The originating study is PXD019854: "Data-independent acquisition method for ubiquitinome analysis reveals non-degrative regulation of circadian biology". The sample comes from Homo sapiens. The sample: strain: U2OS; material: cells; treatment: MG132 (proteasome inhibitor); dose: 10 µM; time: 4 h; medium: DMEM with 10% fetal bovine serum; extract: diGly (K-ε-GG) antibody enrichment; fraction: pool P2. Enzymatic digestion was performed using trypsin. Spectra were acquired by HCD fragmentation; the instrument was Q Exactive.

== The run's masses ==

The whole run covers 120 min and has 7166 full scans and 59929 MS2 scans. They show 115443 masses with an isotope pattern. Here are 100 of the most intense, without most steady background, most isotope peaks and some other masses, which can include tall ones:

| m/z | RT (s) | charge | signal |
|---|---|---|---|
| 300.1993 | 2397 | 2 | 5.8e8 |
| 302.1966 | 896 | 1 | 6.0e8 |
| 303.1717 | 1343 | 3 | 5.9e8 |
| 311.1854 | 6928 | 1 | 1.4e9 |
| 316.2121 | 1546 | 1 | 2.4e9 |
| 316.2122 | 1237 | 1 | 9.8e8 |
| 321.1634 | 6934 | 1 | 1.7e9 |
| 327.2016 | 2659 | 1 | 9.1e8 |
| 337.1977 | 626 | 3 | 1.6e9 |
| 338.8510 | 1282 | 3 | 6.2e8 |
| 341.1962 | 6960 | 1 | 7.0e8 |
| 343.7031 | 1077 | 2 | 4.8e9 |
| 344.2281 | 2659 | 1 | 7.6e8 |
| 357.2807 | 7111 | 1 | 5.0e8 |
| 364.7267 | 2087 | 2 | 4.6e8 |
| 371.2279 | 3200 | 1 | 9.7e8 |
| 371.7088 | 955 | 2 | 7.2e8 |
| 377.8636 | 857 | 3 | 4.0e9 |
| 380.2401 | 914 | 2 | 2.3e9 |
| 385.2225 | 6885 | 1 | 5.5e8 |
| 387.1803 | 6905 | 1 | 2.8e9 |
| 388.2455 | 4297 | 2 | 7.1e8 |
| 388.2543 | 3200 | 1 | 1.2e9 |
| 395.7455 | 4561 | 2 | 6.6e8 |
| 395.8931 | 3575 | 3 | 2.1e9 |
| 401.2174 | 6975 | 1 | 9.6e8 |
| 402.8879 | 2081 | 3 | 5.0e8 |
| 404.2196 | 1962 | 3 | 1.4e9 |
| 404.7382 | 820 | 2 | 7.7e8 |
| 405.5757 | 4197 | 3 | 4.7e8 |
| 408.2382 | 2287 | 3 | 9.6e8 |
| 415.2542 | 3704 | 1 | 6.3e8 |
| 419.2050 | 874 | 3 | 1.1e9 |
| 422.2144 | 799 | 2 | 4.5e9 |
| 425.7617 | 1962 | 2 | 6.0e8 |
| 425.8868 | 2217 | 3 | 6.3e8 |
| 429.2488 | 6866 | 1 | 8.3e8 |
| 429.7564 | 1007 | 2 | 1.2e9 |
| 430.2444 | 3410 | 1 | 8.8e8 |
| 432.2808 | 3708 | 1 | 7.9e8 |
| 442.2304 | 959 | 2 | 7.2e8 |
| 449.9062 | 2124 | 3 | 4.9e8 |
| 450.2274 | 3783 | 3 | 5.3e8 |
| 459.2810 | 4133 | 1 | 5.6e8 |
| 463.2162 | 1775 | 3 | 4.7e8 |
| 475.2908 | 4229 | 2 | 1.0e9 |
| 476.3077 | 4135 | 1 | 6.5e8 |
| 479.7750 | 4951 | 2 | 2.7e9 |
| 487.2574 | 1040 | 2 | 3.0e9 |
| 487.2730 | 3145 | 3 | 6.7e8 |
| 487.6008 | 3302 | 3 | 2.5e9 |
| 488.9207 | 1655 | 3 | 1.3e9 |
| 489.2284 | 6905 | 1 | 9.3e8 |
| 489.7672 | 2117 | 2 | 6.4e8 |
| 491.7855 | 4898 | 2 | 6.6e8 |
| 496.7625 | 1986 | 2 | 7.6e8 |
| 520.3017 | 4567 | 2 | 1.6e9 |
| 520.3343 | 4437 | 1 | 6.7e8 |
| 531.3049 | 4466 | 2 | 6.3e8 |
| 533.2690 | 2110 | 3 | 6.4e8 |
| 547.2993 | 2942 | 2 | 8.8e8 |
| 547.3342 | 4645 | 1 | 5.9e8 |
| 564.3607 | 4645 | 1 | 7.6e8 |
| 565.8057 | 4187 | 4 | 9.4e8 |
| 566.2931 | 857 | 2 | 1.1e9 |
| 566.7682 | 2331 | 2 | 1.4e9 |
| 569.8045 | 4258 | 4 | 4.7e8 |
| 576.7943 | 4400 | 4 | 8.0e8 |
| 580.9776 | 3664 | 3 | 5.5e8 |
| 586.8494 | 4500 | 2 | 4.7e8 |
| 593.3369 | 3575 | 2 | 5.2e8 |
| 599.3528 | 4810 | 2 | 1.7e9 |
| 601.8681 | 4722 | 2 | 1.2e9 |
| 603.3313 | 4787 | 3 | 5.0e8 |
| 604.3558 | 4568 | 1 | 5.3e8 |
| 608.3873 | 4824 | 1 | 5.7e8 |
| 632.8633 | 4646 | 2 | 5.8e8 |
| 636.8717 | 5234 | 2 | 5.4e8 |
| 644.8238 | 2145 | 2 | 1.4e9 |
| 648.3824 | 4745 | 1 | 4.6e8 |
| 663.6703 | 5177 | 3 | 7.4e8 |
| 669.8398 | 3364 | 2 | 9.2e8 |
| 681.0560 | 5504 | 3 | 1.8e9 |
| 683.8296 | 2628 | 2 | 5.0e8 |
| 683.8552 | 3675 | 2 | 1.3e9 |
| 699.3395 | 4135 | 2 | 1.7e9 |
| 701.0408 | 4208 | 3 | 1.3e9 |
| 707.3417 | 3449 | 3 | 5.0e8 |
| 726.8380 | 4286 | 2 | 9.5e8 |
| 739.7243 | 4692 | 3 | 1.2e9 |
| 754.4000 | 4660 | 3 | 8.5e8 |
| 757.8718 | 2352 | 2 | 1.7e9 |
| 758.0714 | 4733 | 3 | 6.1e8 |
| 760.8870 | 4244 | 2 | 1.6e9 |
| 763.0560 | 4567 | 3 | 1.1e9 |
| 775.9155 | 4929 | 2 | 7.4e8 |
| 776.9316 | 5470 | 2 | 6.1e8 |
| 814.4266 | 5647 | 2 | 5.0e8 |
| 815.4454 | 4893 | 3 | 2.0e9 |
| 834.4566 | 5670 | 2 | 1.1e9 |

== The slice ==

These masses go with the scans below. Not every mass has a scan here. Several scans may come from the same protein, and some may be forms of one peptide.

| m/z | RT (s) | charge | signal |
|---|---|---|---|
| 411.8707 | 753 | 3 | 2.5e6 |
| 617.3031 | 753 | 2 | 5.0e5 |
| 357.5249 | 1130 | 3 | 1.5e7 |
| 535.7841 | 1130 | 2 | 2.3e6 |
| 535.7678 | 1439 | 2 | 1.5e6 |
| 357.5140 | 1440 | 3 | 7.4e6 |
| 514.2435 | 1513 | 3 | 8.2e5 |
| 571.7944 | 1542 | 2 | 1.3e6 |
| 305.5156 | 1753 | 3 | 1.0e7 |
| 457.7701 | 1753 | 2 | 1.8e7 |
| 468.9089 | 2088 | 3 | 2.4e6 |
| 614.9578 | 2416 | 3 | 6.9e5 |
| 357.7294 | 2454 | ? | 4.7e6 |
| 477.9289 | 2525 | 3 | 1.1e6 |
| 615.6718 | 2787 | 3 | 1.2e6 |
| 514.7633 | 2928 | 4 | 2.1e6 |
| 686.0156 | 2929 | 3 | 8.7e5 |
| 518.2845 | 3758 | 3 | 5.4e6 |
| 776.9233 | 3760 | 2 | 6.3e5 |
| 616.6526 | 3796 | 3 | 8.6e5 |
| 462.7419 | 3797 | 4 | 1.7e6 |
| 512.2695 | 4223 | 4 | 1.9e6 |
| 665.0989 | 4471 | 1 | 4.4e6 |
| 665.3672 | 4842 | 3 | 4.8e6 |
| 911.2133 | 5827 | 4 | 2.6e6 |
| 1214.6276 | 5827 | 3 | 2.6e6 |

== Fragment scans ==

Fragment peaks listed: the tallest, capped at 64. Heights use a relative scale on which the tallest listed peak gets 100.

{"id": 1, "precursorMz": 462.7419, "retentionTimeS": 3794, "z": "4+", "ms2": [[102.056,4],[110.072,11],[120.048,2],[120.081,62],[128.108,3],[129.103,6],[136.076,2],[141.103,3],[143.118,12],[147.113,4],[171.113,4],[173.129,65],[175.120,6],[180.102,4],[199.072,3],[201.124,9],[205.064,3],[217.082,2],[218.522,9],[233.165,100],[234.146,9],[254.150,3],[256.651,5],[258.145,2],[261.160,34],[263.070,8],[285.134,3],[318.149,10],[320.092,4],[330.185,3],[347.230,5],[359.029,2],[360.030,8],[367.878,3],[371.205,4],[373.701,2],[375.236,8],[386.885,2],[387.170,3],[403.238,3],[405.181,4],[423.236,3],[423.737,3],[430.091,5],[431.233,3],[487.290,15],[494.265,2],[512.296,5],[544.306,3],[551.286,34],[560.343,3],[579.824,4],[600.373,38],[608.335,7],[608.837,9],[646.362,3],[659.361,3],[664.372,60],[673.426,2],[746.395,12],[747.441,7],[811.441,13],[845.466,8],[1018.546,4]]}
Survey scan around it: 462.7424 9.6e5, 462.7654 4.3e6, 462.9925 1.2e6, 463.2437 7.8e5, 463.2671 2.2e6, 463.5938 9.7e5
Best match: SLM(ox)DGLGAK(gg)VSFHSLR (0.99)
Protein: Protocadherin Fat 1 (FAT1, Q14517)
Explained peaks:
110.072: imm(H)
120.081: imm(F)
173.129: a2
175.120: y1
201.124: b2
256.651: y4++
320.092: M(ox)DG internal
330.185: y5++
371.205: GAK(gg) internal
373.701: y6++
375.236: y3
386.885: y9+++
423.236: y7++
423.737: y7++ isotope
512.296: y4
544.306: y8++
579.824: y9++
608.335: y10++
608.837: y10++ isotope
659.361: y5
746.395: y6
845.466: y7

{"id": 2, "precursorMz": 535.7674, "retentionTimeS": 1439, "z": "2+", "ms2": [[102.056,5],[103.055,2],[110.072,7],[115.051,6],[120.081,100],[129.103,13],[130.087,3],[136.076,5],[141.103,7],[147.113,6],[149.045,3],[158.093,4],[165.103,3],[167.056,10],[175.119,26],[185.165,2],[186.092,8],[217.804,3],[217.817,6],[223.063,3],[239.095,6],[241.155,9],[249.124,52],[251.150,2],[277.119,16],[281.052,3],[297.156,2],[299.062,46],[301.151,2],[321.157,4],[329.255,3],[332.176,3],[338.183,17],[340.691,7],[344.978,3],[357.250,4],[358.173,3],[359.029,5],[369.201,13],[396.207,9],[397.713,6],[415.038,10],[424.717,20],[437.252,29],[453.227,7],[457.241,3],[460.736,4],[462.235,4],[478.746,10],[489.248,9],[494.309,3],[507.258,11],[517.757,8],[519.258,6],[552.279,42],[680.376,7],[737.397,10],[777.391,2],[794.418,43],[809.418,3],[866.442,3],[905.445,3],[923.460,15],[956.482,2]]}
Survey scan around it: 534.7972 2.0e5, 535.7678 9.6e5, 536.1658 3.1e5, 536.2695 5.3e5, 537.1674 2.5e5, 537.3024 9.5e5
Best match: FEK(gg)DVYR (0.99)
Protein: Protocadherin Fat 1 (FAT1, Q14517)
Explained peaks:
102.056: imm(E)
120.081: imm(F)
136.076: imm(Y)
158.093: y1-NH3
175.119: y1
249.124: a2
277.119: b2
321.157: y2-NH3
338.183: y2
358.173: b5-H2O++
397.713: y5++
437.252: y3
453.227: y6-H2O++
457.241: K(gg)DV internal
462.235: y6++
519.258: b3
552.279: y4
777.391: y5-NH3
794.418: y5
905.445: y6-H2O
923.460: y6

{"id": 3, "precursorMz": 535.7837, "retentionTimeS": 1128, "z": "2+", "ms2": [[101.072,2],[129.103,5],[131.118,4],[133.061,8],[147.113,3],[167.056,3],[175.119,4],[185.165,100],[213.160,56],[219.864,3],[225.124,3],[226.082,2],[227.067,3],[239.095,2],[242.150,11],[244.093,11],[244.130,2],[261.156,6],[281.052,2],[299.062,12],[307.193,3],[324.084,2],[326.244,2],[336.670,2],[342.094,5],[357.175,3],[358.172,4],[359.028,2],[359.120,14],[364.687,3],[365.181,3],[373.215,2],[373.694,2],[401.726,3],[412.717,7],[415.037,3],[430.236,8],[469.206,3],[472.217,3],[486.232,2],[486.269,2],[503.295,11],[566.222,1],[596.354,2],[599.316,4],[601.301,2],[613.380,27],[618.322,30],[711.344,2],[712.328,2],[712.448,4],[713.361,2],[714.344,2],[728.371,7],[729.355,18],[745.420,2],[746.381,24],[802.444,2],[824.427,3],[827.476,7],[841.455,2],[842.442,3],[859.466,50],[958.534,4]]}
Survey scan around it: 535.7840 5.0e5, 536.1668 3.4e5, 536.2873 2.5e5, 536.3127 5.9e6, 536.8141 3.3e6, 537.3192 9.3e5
Best match: DQDVPVK(gg)R (0.98)
Protein: Protocadherin Fat 1 (FAT1, Q14517)
Explained peaks:
101.072: imm(Q)
175.119: y1
226.082: b2-H2O
227.067: b2-NH3
244.093: b2
307.193: y4++
342.094: b3-NH3
359.120: b3
596.354: y4-NH3
613.380: y4
712.448: y5
827.476: y6

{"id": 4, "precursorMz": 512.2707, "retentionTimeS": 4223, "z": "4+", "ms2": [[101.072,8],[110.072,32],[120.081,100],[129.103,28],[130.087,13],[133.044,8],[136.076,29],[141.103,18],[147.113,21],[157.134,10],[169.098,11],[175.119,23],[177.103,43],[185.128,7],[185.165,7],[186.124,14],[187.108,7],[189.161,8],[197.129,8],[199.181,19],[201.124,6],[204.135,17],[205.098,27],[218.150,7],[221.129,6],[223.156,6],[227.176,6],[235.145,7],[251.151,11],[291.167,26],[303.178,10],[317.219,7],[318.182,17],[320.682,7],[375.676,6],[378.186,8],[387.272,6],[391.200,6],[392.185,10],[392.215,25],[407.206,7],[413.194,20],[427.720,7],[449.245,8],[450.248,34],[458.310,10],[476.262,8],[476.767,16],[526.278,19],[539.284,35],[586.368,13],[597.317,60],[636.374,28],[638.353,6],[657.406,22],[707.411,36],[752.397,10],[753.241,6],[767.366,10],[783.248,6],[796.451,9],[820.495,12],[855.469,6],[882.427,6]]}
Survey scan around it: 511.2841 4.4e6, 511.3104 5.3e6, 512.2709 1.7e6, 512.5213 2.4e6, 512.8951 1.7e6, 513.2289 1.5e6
Best match: FQHLPC(cam)VLGK(gg)NVFTSGK (0.99)
Protein: E3 ubiquitin-protein ligase TRIM4 (TRIM4, Q9C037)
Explained peaks:
101.072: imm(Q)
110.072: imm(H)
120.081: imm(F)
129.103: y1-H2O
130.087: y1-NH3
133.044: imm(C(cam))
147.113: y1
186.124: y2-H2O
187.108: y2-NH3
204.135: y2
291.167: y3
392.185: b6++
392.215: y4
413.194: b3
476.262: QHLP internal
526.278: b4
539.284: y5
638.353: y6
752.397: y7
882.427: b7
Probable second peptide in the scan: GFLAGYVVAK, 2+, precursor 512.80. Ions: b2 205.098, y2 218.150, y3 317.219, b3 318.182, y6 636.374, y7 707.411, y8 820.495

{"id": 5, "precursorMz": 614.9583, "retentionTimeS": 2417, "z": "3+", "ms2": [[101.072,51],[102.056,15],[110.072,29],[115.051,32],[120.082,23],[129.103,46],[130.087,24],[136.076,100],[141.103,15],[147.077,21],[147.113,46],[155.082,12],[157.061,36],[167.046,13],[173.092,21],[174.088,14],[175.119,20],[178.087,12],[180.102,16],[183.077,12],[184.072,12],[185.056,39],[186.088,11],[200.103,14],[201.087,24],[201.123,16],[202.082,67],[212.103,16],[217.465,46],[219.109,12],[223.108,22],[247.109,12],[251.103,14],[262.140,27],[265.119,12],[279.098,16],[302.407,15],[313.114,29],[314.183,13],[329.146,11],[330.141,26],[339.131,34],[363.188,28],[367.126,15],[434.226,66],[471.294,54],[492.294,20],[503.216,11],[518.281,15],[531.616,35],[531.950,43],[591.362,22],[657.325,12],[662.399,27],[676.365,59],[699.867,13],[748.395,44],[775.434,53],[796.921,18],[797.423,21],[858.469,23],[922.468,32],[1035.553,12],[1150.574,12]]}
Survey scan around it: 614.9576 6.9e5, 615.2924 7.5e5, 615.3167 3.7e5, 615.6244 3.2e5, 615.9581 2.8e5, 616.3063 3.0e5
Best match: SNQAEYDLM(ox)VK(gg)ATDK (0.99)
Protein: Protocadherin Fat 1 (FAT1, Q14517)
Explained peaks:
101.072: imm(Q)
102.056: imm(E)
129.103: y1-H2O
130.087: y1-NH3
136.076: imm(Y)
147.113: y1
173.092: y3-H2O++
174.088: a2
183.077: AE-H2O internal
184.072: b2-H2O
185.056: b2-NH3
200.103: QA internal
201.087: AE internal
202.082: b2
251.103: YD-CO internal
262.140: y2
279.098: YD internal
313.114: b3-NH3
314.183: K(gg)A internal
329.146: QAE internal
330.141: b3
363.188: y3
434.226: y4
518.281: y8++
657.325: y10++
676.365: y5
775.434: y6
858.469: y7-CH4SO
922.468: y7
1035.553: y8
1150.574: y9

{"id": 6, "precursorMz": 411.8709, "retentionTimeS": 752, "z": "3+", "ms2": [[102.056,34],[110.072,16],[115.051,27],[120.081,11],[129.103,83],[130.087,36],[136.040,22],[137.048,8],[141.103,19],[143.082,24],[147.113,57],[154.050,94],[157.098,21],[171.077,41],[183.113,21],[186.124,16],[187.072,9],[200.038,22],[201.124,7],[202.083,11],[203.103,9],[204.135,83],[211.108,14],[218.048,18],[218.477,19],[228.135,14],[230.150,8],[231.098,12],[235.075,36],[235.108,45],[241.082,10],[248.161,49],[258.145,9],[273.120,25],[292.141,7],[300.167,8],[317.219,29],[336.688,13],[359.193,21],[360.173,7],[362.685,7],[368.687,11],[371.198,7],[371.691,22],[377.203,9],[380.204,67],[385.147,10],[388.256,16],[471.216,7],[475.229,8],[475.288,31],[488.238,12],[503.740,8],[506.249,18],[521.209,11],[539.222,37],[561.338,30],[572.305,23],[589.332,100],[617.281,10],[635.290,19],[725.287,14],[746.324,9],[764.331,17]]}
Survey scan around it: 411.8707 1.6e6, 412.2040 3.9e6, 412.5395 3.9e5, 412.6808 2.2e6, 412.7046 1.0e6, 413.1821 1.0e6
Best match: LNK(gg)EEEETK (0.99)
Protein: E3 ubiquitin-protein ligase TRIM4 (TRIM4, Q9C037)
Explained peaks:
102.056: imm(E)
129.103: y1-H2O
130.087: y1-NH3
147.113: y1
211.108: b2-NH3
228.135: b2
230.150: y2-H2O
248.161: y2
300.167: b4++
359.193: y3-H2O
360.173: y3-NH3
377.203: y3
488.238: y4-H2O
503.740: y7++
506.249: y4
617.281: y5-H2O
635.290: y5
746.324: y6-H2O
764.331: y6
Probable second peptide in the scan: SM(ox)NSALGK, 2+, precursor 412.20. Ions: y2 204.135, b2 235.075, y3 317.219, y4 388.256, y5 475.288, y6 589.332

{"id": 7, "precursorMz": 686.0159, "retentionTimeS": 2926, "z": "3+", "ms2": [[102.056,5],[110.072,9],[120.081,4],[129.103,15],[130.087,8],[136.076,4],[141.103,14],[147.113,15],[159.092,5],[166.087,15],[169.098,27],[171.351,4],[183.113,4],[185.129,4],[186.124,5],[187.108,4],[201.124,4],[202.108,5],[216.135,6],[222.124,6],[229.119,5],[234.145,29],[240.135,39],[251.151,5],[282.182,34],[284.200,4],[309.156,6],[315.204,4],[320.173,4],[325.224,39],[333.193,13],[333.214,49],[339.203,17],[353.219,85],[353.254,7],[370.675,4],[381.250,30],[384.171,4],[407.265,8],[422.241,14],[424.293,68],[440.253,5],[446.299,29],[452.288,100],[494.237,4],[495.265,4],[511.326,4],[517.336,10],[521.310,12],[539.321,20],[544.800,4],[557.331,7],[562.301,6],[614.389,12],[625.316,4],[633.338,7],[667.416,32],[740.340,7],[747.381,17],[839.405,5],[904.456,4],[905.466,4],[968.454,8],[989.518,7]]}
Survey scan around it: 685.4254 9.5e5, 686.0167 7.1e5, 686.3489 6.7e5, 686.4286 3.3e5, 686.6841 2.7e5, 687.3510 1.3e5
Best match: VM(ox)HLQDVEVK(gg)NATQWK (0.90)
Protein: E3 ubiquitin-protein ligase TRIM4 (TRIM4, Q9C037)
Explained peaks:
102.056: imm(E)
110.072: imm(H)
129.103: y1-H2O
130.087: y1-NH3
147.113: y1
159.092: imm(W)
183.113: b2-CH4SO
320.173: b3-CH4SO
333.193: y2
370.675: b6++
384.171: b3
495.265: y7++
544.800: y8++
562.301: y4
625.316: b5
633.338: y5
740.340: b6
747.381: y6
839.405: b7
904.456: b8-CH4SO
905.466: y14++
968.454: b8
989.518: y7

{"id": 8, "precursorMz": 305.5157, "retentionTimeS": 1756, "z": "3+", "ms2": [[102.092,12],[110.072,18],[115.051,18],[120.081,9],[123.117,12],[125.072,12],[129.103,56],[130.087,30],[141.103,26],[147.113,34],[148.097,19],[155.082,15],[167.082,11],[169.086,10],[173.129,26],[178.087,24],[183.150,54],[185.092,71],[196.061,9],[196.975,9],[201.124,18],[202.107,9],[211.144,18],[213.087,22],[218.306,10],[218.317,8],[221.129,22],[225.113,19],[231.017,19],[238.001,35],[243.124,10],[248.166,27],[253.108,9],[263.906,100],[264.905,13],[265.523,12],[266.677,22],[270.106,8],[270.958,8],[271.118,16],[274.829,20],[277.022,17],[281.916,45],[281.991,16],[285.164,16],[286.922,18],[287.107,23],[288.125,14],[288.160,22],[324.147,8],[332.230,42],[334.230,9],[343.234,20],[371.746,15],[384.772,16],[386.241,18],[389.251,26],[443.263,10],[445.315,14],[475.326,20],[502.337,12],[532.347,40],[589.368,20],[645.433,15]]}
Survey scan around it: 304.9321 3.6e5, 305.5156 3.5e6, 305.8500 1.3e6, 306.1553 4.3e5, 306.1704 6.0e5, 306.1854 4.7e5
Best match: DPLSLK(gg)K (0.99)
Protein: Protocadherin Fat 1 (FAT1, Q14517)
Explained peaks:
129.103: y1-H2O
130.087: y1-NH3
147.113: y1
185.092: a2
213.087: b2
389.251: y2
502.337: y3
589.368: y4

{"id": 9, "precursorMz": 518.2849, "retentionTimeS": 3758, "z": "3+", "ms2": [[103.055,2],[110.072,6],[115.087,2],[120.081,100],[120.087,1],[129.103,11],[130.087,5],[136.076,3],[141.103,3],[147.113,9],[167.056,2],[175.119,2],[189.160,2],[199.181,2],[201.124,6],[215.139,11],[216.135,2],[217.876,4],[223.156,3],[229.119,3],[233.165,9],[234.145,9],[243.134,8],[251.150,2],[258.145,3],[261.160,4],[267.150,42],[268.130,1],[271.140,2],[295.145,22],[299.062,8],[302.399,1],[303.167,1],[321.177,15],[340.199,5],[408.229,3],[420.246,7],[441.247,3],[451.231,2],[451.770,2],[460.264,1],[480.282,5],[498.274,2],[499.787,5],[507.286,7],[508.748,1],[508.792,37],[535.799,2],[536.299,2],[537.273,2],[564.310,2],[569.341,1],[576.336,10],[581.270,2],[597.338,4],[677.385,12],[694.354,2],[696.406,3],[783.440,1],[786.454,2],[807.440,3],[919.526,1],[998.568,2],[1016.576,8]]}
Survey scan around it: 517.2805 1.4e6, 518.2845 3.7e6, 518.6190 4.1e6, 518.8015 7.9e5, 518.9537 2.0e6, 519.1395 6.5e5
Best match: FFIEPK(gg)TGVVSSK (0.99)
Protein: Protocadherin Fat 1 (FAT1, Q14517)
Explained peaks:
120.081: imm(F)
129.103: y1-H2O
130.087: y1-NH3
147.113: y1
215.139: IE-CO internal
216.135: y2-H2O
233.165: FI-CO internal
234.145: y2
243.134: IE internal
258.145: TGV internal
261.160: FI internal
267.150: a2
295.145: b2
303.167: y3-H2O
321.177: y3
340.199: PK(gg) internal
408.229: b3
420.246: y4
441.247: PK(gg)T internal
460.264: y8++
499.787: y9-H2O++
508.792: y9++
537.273: b4
564.310: y10-H2O++
576.336: y6
597.338: PK(gg)TGV internal
677.385: y7
696.406: PK(gg)TGVV internal
919.526: y8
998.568: y9-H2O
1016.576: y9

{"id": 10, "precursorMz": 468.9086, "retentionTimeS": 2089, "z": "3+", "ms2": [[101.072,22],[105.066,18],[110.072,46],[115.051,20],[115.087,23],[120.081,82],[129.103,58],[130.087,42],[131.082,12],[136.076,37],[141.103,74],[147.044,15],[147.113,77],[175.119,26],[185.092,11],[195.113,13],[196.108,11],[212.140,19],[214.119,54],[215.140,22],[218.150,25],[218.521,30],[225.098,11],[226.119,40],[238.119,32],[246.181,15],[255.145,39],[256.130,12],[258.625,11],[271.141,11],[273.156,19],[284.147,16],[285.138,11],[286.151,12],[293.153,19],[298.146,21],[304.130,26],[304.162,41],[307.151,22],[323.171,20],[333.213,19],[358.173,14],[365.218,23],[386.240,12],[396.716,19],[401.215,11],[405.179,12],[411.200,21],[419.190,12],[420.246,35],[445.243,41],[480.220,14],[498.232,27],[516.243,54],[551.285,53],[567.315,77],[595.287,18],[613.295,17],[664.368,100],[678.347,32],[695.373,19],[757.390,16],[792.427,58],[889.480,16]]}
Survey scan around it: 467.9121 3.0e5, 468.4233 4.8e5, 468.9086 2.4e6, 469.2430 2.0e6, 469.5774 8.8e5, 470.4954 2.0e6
Best match: DK(gg)GTPPQFSSVK (0.99)
Protein: Protocadherin Fat 1 (FAT1, Q14517)
Explained peaks:
101.072: imm(Q)
120.081: imm(F)
129.103: y1-H2O
130.087: y1-NH3
147.113: y1
195.113: PP internal
226.119: PQ internal
238.119: GTP-H2O internal
246.181: y2
256.130: GTP internal
258.625: b4++
298.146: b5-H2O++
307.151: b5++
323.171: PPQ internal
333.213: y3
358.173: b2
396.716: y7++
401.215: K(gg)GT internal
420.246: y4
445.243: y8++
498.232: b4-H2O
516.243: b4
567.315: y5
595.287: b5-H2O
613.295: b5
678.347: y6-NH3
695.373: y6
792.427: y7
889.480: y8

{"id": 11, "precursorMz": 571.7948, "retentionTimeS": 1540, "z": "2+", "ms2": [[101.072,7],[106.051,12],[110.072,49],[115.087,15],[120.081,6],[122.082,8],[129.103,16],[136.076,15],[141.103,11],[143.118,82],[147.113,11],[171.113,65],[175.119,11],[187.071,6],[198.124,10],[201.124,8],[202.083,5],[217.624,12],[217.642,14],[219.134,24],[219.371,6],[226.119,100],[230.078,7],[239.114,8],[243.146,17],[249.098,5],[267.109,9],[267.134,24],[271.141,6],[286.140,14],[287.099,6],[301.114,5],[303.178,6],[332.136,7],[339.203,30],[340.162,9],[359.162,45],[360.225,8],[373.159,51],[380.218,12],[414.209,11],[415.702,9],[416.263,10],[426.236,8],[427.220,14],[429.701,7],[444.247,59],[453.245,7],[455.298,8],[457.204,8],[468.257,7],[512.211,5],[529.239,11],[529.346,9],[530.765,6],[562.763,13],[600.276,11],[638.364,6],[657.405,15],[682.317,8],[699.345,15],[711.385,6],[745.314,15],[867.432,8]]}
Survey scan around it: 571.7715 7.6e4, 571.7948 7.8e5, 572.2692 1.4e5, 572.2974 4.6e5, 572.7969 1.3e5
Best match: VADNGK(gg)PQLS (0.99)
Protein: Protocadherin Fat 1 (FAT1, Q14517)
Explained peaks:
101.072: imm(Q)
106.051: y1
143.118: a2
171.113: b2
201.124: y2-H2O
219.134: y2
286.140: b3
287.099: DNG internal
301.114: ADN internal
339.203: PQL internal
414.209: NGK(gg) internal
426.236: y4-H2O
427.220: y4-NH3
444.247: y4
457.204: b5
468.257: K(gg)PQ internal
529.239: DNGK(gg) internal
682.317: b6-NH3
699.345: b6

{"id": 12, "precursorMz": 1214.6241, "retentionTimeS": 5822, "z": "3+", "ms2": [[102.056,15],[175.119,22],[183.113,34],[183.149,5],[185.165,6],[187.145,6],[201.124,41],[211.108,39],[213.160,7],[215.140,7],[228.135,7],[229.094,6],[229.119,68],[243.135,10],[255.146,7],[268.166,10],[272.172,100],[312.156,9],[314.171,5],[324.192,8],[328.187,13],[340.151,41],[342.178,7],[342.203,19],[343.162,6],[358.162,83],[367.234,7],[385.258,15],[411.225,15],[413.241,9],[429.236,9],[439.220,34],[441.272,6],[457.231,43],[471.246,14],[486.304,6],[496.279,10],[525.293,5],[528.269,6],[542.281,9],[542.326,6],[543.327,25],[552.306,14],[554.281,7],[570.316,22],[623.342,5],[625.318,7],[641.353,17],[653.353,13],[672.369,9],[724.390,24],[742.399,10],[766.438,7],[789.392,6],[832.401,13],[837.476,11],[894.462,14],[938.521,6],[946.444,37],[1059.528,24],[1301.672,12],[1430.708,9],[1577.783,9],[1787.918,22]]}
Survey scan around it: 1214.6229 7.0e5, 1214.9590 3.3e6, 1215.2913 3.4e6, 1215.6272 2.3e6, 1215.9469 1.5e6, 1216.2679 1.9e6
Best match: EVEVLATITLNNLNDNTPLFEK(gg)INC(cam)EGTIPR (0.99)
Protein: Protocadherin Fat 1 (FAT1, Q14517)
Explained peaks:
102.056: a1
175.119: y1
185.165: VL-CO internal
187.145: TI-CO internal
201.124: a2
211.108: b2-H2O
213.160: VL internal
215.140: TI internal
228.135: LN internal
229.094: NN internal
229.119: b2
255.146: y2-NH3
272.172: y2
324.192: EVL-H2O internal
328.187: VEV internal
340.151: b3-H2O
342.178: LNN internal
342.203: EVL internal
343.162: LND internal
358.162: b3
385.258: y3
413.241: EVLA internal
429.236: a4
439.220: b4-H2O
441.272: VEVL internal
457.231: b4
486.304: y4
543.327: y5
552.306: b5-H2O
570.316: b5
623.342: b6-H2O
641.353: b6
672.369: y6
724.390: b7-H2O
742.399: b7
789.392: y12++
832.401: y7
837.476: b8-H2O
894.462: y14++
938.521: b9-H2O
946.444: y8
1059.528: y9
1301.672: y10
1430.708: y11
1577.783: y12
1787.918: y14

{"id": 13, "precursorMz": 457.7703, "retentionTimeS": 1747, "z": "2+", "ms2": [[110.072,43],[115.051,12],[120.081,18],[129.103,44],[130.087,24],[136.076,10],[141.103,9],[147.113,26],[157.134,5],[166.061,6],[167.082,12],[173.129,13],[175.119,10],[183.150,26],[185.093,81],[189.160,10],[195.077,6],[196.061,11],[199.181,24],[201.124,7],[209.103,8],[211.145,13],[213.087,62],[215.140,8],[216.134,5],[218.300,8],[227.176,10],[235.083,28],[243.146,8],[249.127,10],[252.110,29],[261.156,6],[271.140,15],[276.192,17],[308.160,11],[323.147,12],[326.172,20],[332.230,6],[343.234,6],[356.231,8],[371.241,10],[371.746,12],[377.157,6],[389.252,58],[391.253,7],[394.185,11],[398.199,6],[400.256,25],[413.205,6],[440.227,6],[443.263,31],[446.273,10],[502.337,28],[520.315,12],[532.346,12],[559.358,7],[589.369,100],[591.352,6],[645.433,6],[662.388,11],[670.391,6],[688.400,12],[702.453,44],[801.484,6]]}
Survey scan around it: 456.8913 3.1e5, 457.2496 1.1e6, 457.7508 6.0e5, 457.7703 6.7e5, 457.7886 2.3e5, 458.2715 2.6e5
The same neutral mass as scan 8, at another charge and at about the same time. Shared peaks include that scan's b2, y1, y2, y3 and y4.
Best match: DPLSLK(gg)K (0.99)
Protein: Protocadherin Fat 1 (FAT1, Q14517)
Explained peaks:
129.103: y1-H2O
130.087: y1-NH3
147.113: y1
173.129: LS-CO internal
183.150: PL-CO internal
185.093: a2
195.077: b2-H2O
201.124: LS internal
211.145: PL internal
213.087: b2
308.160: b3-H2O
326.172: b3
356.231: LK(gg) internal
371.241: y2-H2O
389.252: y2
391.253: y6-H2O++
400.256: y6++
413.205: b4
443.263: SLK(gg) internal
502.337: y3
589.369: y4
702.453: y5

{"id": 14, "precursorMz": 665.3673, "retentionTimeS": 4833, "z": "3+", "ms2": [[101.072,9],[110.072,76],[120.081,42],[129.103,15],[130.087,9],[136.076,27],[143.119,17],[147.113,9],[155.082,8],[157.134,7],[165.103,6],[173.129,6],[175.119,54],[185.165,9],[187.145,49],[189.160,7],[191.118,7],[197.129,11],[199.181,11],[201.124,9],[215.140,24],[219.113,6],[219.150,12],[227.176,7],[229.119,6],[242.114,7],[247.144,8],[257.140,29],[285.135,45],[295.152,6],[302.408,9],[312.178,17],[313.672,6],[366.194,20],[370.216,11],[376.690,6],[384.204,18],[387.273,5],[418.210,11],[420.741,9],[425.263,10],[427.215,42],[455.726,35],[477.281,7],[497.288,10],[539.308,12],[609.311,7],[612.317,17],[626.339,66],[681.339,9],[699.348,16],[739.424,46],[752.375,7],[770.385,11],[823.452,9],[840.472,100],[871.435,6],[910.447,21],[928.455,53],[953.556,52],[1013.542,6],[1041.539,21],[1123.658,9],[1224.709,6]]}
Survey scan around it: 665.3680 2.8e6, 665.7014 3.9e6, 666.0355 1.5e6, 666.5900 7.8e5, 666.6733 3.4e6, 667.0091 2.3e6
Best match: HFVIDSATGIITLSNLHR (0.99)
Protein: Protocadherin Fat 1 (FAT1, Q14517)
Explained peaks:
110.072: imm(H)
120.081: imm(F)
173.129: LS-CO internal
175.119: y1
187.145: IT-CO internal
197.129: IT-H2O internal
199.181: II-CO internal
201.124: LS internal
215.140: IT internal
219.150: FV-CO internal
227.176: II internal
229.119: ID internal
247.144: FV internal
257.140: a2
285.135: b2
295.152: y2-NH3
312.178: y2
313.672: y5++
366.194: b3-H2O
370.216: y6++
376.690: b7-H2O++
384.204: b3
420.741: y7++
425.263: y3
427.215: b8-H2O++
455.726: b9-H2O++
477.281: y8++
497.288: b4
539.308: y4
609.311: y5-NH3
612.317: b5
626.339: y5
681.339: b6-H2O
699.348: b6
739.424: y6
752.375: b7-H2O
770.385: b7
823.452: y7-NH3
840.472: y7
871.435: b8
910.447: b9-H2O
928.455: b9
953.556: y8
1013.542: a10
1041.539: b10
1123.658: y10
1224.709: y11

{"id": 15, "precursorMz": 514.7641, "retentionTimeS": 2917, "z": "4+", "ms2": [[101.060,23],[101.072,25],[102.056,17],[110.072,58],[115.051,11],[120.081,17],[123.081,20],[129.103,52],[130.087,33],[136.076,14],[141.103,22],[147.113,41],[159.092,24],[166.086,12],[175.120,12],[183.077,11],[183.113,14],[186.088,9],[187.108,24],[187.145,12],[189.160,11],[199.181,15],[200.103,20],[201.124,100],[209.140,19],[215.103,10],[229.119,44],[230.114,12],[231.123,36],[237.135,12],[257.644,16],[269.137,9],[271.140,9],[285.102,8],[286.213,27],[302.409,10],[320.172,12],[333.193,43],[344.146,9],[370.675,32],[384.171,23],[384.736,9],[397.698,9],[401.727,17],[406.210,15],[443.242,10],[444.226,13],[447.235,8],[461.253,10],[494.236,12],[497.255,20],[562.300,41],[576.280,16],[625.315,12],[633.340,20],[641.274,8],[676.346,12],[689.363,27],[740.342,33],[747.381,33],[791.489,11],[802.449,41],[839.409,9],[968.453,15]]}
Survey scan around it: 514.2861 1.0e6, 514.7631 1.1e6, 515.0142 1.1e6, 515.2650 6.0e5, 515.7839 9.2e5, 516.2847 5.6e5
Same neutral mass as scan 7, at another charge and at about the same time. Recurring here: scan 7's b6++, b7, b8, y1, y2, y4, y5 and y6.
Best match: VM(ox)HLQDVEVK(gg)NATQWK (0.99)
Protein: E3 ubiquitin-protein ligase TRIM4 (TRIM4, Q9C037)
Explained peaks:
101.072: imm(Q)
102.056: imm(E)
110.072: imm(H)
129.103: y1-H2O
130.087: y1-NH3
147.113: y1
159.092: imm(W)
183.113: b2-CH4SO
320.172: b3-CH4SO
333.193: y2
344.146: DVE internal
370.675: b6++
384.171: b3
443.242: y3-H2O
444.226: y3-NH3
461.253: y3
494.236: HLQD internal
497.255: b4
562.300: y4
625.315: b5
633.340: y5
676.346: b6-CH4SO
740.342: b6
747.381: y6
839.409: b7
968.453: b8

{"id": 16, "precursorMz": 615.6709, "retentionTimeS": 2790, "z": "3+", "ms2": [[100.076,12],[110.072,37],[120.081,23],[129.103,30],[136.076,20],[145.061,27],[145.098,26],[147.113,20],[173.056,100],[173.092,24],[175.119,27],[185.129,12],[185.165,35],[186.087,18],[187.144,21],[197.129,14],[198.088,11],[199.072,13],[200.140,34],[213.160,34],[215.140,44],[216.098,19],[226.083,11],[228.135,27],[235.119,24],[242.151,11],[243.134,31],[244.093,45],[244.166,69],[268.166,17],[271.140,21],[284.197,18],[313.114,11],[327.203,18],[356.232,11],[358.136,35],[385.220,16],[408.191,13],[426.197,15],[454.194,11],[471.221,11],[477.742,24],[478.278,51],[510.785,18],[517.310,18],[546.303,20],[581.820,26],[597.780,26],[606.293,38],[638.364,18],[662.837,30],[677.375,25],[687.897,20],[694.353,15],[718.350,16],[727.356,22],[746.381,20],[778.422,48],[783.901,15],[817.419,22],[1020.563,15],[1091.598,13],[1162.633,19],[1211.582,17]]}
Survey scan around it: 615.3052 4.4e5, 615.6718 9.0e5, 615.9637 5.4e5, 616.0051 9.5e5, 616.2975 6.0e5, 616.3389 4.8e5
Best match: DGANIVIAAK(gg)TAQPHPK (0.99)
Protein: Hydroxysteroid dehydrogenase-like protein 2 (HSDL2, Q6YN16)
Explained peaks:
110.072: imm(H)
129.103: y1-H2O
145.061: a2
145.098: TA-CO internal
147.113: y1
173.056: b2
173.092: TA internal
185.129: IA internal
185.165: IV-CO internal
186.087: AN internal
200.140: NI-CO internal
213.160: IV internal
216.098: a3
226.083: b3-H2O
228.135: NI internal
235.119: PH internal
244.093: b3
244.166: y2
284.197: VIA internal
327.203: NIV internal
358.136: b4
385.220: AAK(gg) internal
454.194: b5-NH3
471.221: b5
478.278: y4
510.785: y8++
546.303: y9++
581.820: y10++
638.364: y11++
677.375: y6
687.897: y12++
778.422: y7
1020.563: y8
1091.598: y9
1162.633: y10

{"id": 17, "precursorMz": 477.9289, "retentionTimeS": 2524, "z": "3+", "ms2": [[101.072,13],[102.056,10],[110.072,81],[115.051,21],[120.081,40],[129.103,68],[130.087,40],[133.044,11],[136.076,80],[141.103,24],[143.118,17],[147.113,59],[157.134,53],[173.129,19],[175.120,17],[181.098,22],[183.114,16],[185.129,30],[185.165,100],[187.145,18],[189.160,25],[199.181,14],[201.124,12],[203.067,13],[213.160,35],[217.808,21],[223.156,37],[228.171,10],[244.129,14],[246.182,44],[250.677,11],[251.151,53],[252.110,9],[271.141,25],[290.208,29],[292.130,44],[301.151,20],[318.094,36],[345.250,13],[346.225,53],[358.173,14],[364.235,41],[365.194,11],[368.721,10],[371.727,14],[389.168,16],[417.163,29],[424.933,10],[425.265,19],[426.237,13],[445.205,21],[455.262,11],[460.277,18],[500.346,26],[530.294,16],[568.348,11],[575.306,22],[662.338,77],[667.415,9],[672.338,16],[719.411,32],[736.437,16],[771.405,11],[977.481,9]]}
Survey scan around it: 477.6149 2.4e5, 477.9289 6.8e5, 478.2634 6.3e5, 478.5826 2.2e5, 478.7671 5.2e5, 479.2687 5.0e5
Best match: IVK(gg)DSLSDDVVK (0.99)
Protein: Hydroxysteroid dehydrogenase-like protein 2 (HSDL2, Q6YN16)
Explained peaks:
129.103: y1-H2O
130.087: y1-NH3
147.113: y1
173.129: y3++
185.165: a2
213.160: b2
228.171: y2-H2O
246.182: y2
318.094: SDD internal
345.250: y3
417.163: SDDV internal
445.205: K(gg)DS internal
460.277: y4
575.306: y5
662.338: y6
977.481: y9

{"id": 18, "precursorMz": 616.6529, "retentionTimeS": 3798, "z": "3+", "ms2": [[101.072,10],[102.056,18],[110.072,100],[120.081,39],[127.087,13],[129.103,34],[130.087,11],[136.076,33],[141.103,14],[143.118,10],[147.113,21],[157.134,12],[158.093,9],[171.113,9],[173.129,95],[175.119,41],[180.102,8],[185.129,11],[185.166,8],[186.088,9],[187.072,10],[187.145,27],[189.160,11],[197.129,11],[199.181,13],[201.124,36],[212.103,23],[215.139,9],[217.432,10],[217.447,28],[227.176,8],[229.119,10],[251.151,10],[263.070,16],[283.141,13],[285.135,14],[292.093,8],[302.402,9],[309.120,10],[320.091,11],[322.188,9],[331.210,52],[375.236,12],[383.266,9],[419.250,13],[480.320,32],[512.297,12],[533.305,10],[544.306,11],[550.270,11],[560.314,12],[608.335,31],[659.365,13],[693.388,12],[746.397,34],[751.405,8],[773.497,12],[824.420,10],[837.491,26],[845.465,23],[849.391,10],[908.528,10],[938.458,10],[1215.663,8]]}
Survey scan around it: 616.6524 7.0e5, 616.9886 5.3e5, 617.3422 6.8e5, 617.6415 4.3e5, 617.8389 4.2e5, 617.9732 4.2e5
The same neutral mass as scan 1, at another charge and at about the same time. Recurring here: that scan's y1, y3, y4, y5, y6, y7, y8++ and y10++.
Best match: SLM(ox)DGLGAK(gg)VSFHSLR (0.99)
Protein: Protocadherin Fat 1 (FAT1, Q14517)
Explained peaks:
110.072: imm(H)
120.081: imm(F)
143.118: GL-CO internal
158.093: y1-NH3
171.113: GL internal
173.129: a2
175.119: y1
201.124: b2
263.070: M(ox)D internal
285.135: FH internal
320.091: M(ox)DG internal
375.236: y3
512.297: y4
544.306: y8++
608.335: y10++
659.365: y5
693.388: y12++
746.397: y6
824.420: y14++
845.465: y7
1215.663: y10

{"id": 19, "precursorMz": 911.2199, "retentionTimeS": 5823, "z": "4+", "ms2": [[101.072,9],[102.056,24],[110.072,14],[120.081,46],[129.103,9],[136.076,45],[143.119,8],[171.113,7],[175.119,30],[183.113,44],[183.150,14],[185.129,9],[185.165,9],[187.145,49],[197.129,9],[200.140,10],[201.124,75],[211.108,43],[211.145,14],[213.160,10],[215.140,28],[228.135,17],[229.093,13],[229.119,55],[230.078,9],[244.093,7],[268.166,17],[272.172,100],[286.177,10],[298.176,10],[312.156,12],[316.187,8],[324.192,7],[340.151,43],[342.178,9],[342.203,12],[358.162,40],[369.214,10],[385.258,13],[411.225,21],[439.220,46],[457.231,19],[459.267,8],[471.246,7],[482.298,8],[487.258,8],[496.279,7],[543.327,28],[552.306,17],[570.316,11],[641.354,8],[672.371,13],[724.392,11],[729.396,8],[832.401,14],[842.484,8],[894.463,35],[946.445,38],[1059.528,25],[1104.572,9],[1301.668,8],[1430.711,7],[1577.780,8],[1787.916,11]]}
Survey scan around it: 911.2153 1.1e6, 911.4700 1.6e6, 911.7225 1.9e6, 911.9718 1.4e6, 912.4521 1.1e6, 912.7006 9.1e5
The same neutral mass as scan 12, in a different charge state and at about the same time. Shared peaks include scan 12's y7, y8, y9, y10, y11, y12, y14 and y14++.
Best match: EVEVLATITLNNLNDNTPLFEK(gg)INC(cam)EGTIPR (0.99)
Protein: Protocadherin Fat 1 (FAT1, Q14517)
Explained peaks:
102.056: a1
120.081: imm(F)
175.119: y1
183.150: PL-CO internal
185.129: LA internal
185.165: VL-CO internal
187.145: TI-CO internal
197.129: TI-H2O internal
200.140: LN-CO internal
201.124: a2
211.108: b2-H2O
211.145: PL internal
213.160: VL internal
215.140: TI internal
228.135: LN internal
229.093: NN internal
229.119: b2
230.078: ND internal
268.166: LAT-H2O internal
272.172: y2
286.177: LAT internal
298.176: TIT-H2O internal
316.187: TIT internal
324.192: EVL-H2O internal
340.151: b3-H2O
342.178: LNN internal
342.203: EVL internal
358.162: b3
369.214: GTIP internal
385.258: y3
439.220: b4-H2O
457.231: b4
487.258: PLFE internal
543.327: y5
552.306: b5-H2O
570.316: b5
641.354: b6
672.371: y6
724.392: b7-H2O
729.396: PLFEK(gg) internal
832.401: y7
842.484: PLFEK(gg)I internal
894.463: y14++
946.445: y8
1059.528: y9
1301.668: y10
1430.711: y11
1577.780: y12
1787.916: y14

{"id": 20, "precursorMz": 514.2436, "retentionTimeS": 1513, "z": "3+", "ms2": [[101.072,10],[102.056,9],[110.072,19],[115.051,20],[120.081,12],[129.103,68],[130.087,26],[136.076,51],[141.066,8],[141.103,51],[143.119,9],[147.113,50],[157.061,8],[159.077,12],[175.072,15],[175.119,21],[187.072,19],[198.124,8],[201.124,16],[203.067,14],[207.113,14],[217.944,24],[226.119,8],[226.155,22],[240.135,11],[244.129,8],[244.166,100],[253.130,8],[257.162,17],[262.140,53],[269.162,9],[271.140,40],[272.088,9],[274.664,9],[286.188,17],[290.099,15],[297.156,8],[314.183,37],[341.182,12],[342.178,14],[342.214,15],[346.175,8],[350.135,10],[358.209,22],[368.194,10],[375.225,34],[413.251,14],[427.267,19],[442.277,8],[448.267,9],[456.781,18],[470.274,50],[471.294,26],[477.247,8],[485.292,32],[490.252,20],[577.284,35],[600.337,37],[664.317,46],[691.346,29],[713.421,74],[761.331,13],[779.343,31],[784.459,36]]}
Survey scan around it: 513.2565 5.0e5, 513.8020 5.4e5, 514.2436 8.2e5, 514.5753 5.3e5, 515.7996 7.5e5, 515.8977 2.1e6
Best match: VK(gg)AYDADSSDIDK (0.99)
Protein: Protocadherin Fat 1 (FAT1, Q14517)
Explained peaks:
129.103: y1-H2O
130.087: y1-NH3
136.076: imm(Y)
147.113: y1
198.124: b3-H2O++
244.129: y2-H2O
262.140: y2
272.088: DSS-H2O internal
290.099: DSS internal
342.214: b2
346.175: b5++
350.135: AYD internal
375.225: y3
413.251: b3
477.247: K(gg)AY internal
490.252: y4
577.284: y5
664.317: y6
691.346: b5
761.331: y7-H2O
779.343: y7

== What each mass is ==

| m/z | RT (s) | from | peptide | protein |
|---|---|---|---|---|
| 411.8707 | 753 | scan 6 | LNK(gg)EEEETK | TRIM4 |
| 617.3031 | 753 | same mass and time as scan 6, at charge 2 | LNK(gg)EEEETK | TRIM4 |
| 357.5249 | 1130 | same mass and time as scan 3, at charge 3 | DQDVPVK(gg)R | FAT1 |
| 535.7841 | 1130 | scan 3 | DQDVPVK(gg)R | FAT1 |
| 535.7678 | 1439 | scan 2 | FEK(gg)DVYR | FAT1 |
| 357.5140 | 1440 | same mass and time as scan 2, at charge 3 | FEK(gg)DVYR | FAT1 |
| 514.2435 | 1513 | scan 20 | VK(gg)AYDADSSDIDK | FAT1 |
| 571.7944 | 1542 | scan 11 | VADNGK(gg)PQLS | FAT1 |
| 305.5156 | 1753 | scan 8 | DPLSLK(gg)K | FAT1 |
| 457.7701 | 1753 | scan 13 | DPLSLK(gg)K | FAT1 |
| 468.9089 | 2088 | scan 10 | DK(gg)GTPPQFSSVK | FAT1 |
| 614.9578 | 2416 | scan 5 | SNQAEYDLM(ox)VK(gg)ATDK | FAT1 |
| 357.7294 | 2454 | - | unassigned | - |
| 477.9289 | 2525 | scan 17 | IVK(gg)DSLSDDVVK | HSDL2 |
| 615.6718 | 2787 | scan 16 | DGANIVIAAK(gg)TAQPHPK | HSDL2 |
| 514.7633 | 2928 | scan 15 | VM(ox)HLQDVEVK(gg)NATQWK | TRIM4 |
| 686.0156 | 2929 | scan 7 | VM(ox)HLQDVEVK(gg)NATQWK | TRIM4 |
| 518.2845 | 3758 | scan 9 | FFIEPK(gg)TGVVSSK | FAT1 |
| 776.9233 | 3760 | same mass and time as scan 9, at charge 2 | FFIEPK(gg)TGVVSSK | FAT1 |
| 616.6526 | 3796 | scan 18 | SLM(ox)DGLGAK(gg)VSFHSLR | FAT1 |
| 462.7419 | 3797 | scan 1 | SLM(ox)DGLGAK(gg)VSFHSLR | FAT1 |
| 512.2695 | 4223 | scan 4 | FQHLPC(cam)VLGK(gg)NVFTSGK | TRIM4 |
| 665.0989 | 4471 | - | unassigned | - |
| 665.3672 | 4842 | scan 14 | HFVIDSATGIITLSNLHR | FAT1 |
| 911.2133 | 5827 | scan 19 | EVEVLATITLNNLNDNTPLFEK(gg)INC(cam)EGTIPR | FAT1 |
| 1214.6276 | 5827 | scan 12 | EVEVLATITLNNLNDNTPLFEK(gg)INC(cam)EGTIPR | FAT1 |

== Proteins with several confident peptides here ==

- Scans 1, 2, 3, 5, 8, 9, 10, 11, 12, 13, 14, 18, 19 and 20: 11 peptides of Protocadherin Fat 1 (FAT1, Q14517). These scans cover residues 340-351, 367-373, 550-580, 629-644, 1300-1312, 1498-1504, 1536-1543, 1628-1642, 2412-2424, 2437-2454 and 3517-3526 of its 4588 residues.
- Scans 4, 6, 7 and 15: 3 peptides of E3 ubiquitin-protein ligase TRIM4 (TRIM4, Q9C037). These scans cover residues 174-189, 221-229 and 363-379 of its 500 residues.
- Scans 16 and 17: 2 peptides of Hydroxysteroid dehydrogenase-like protein 2 (HSDL2, Q6YN16). These scans cover residues 33-49 and 316-327 of its 418 residues.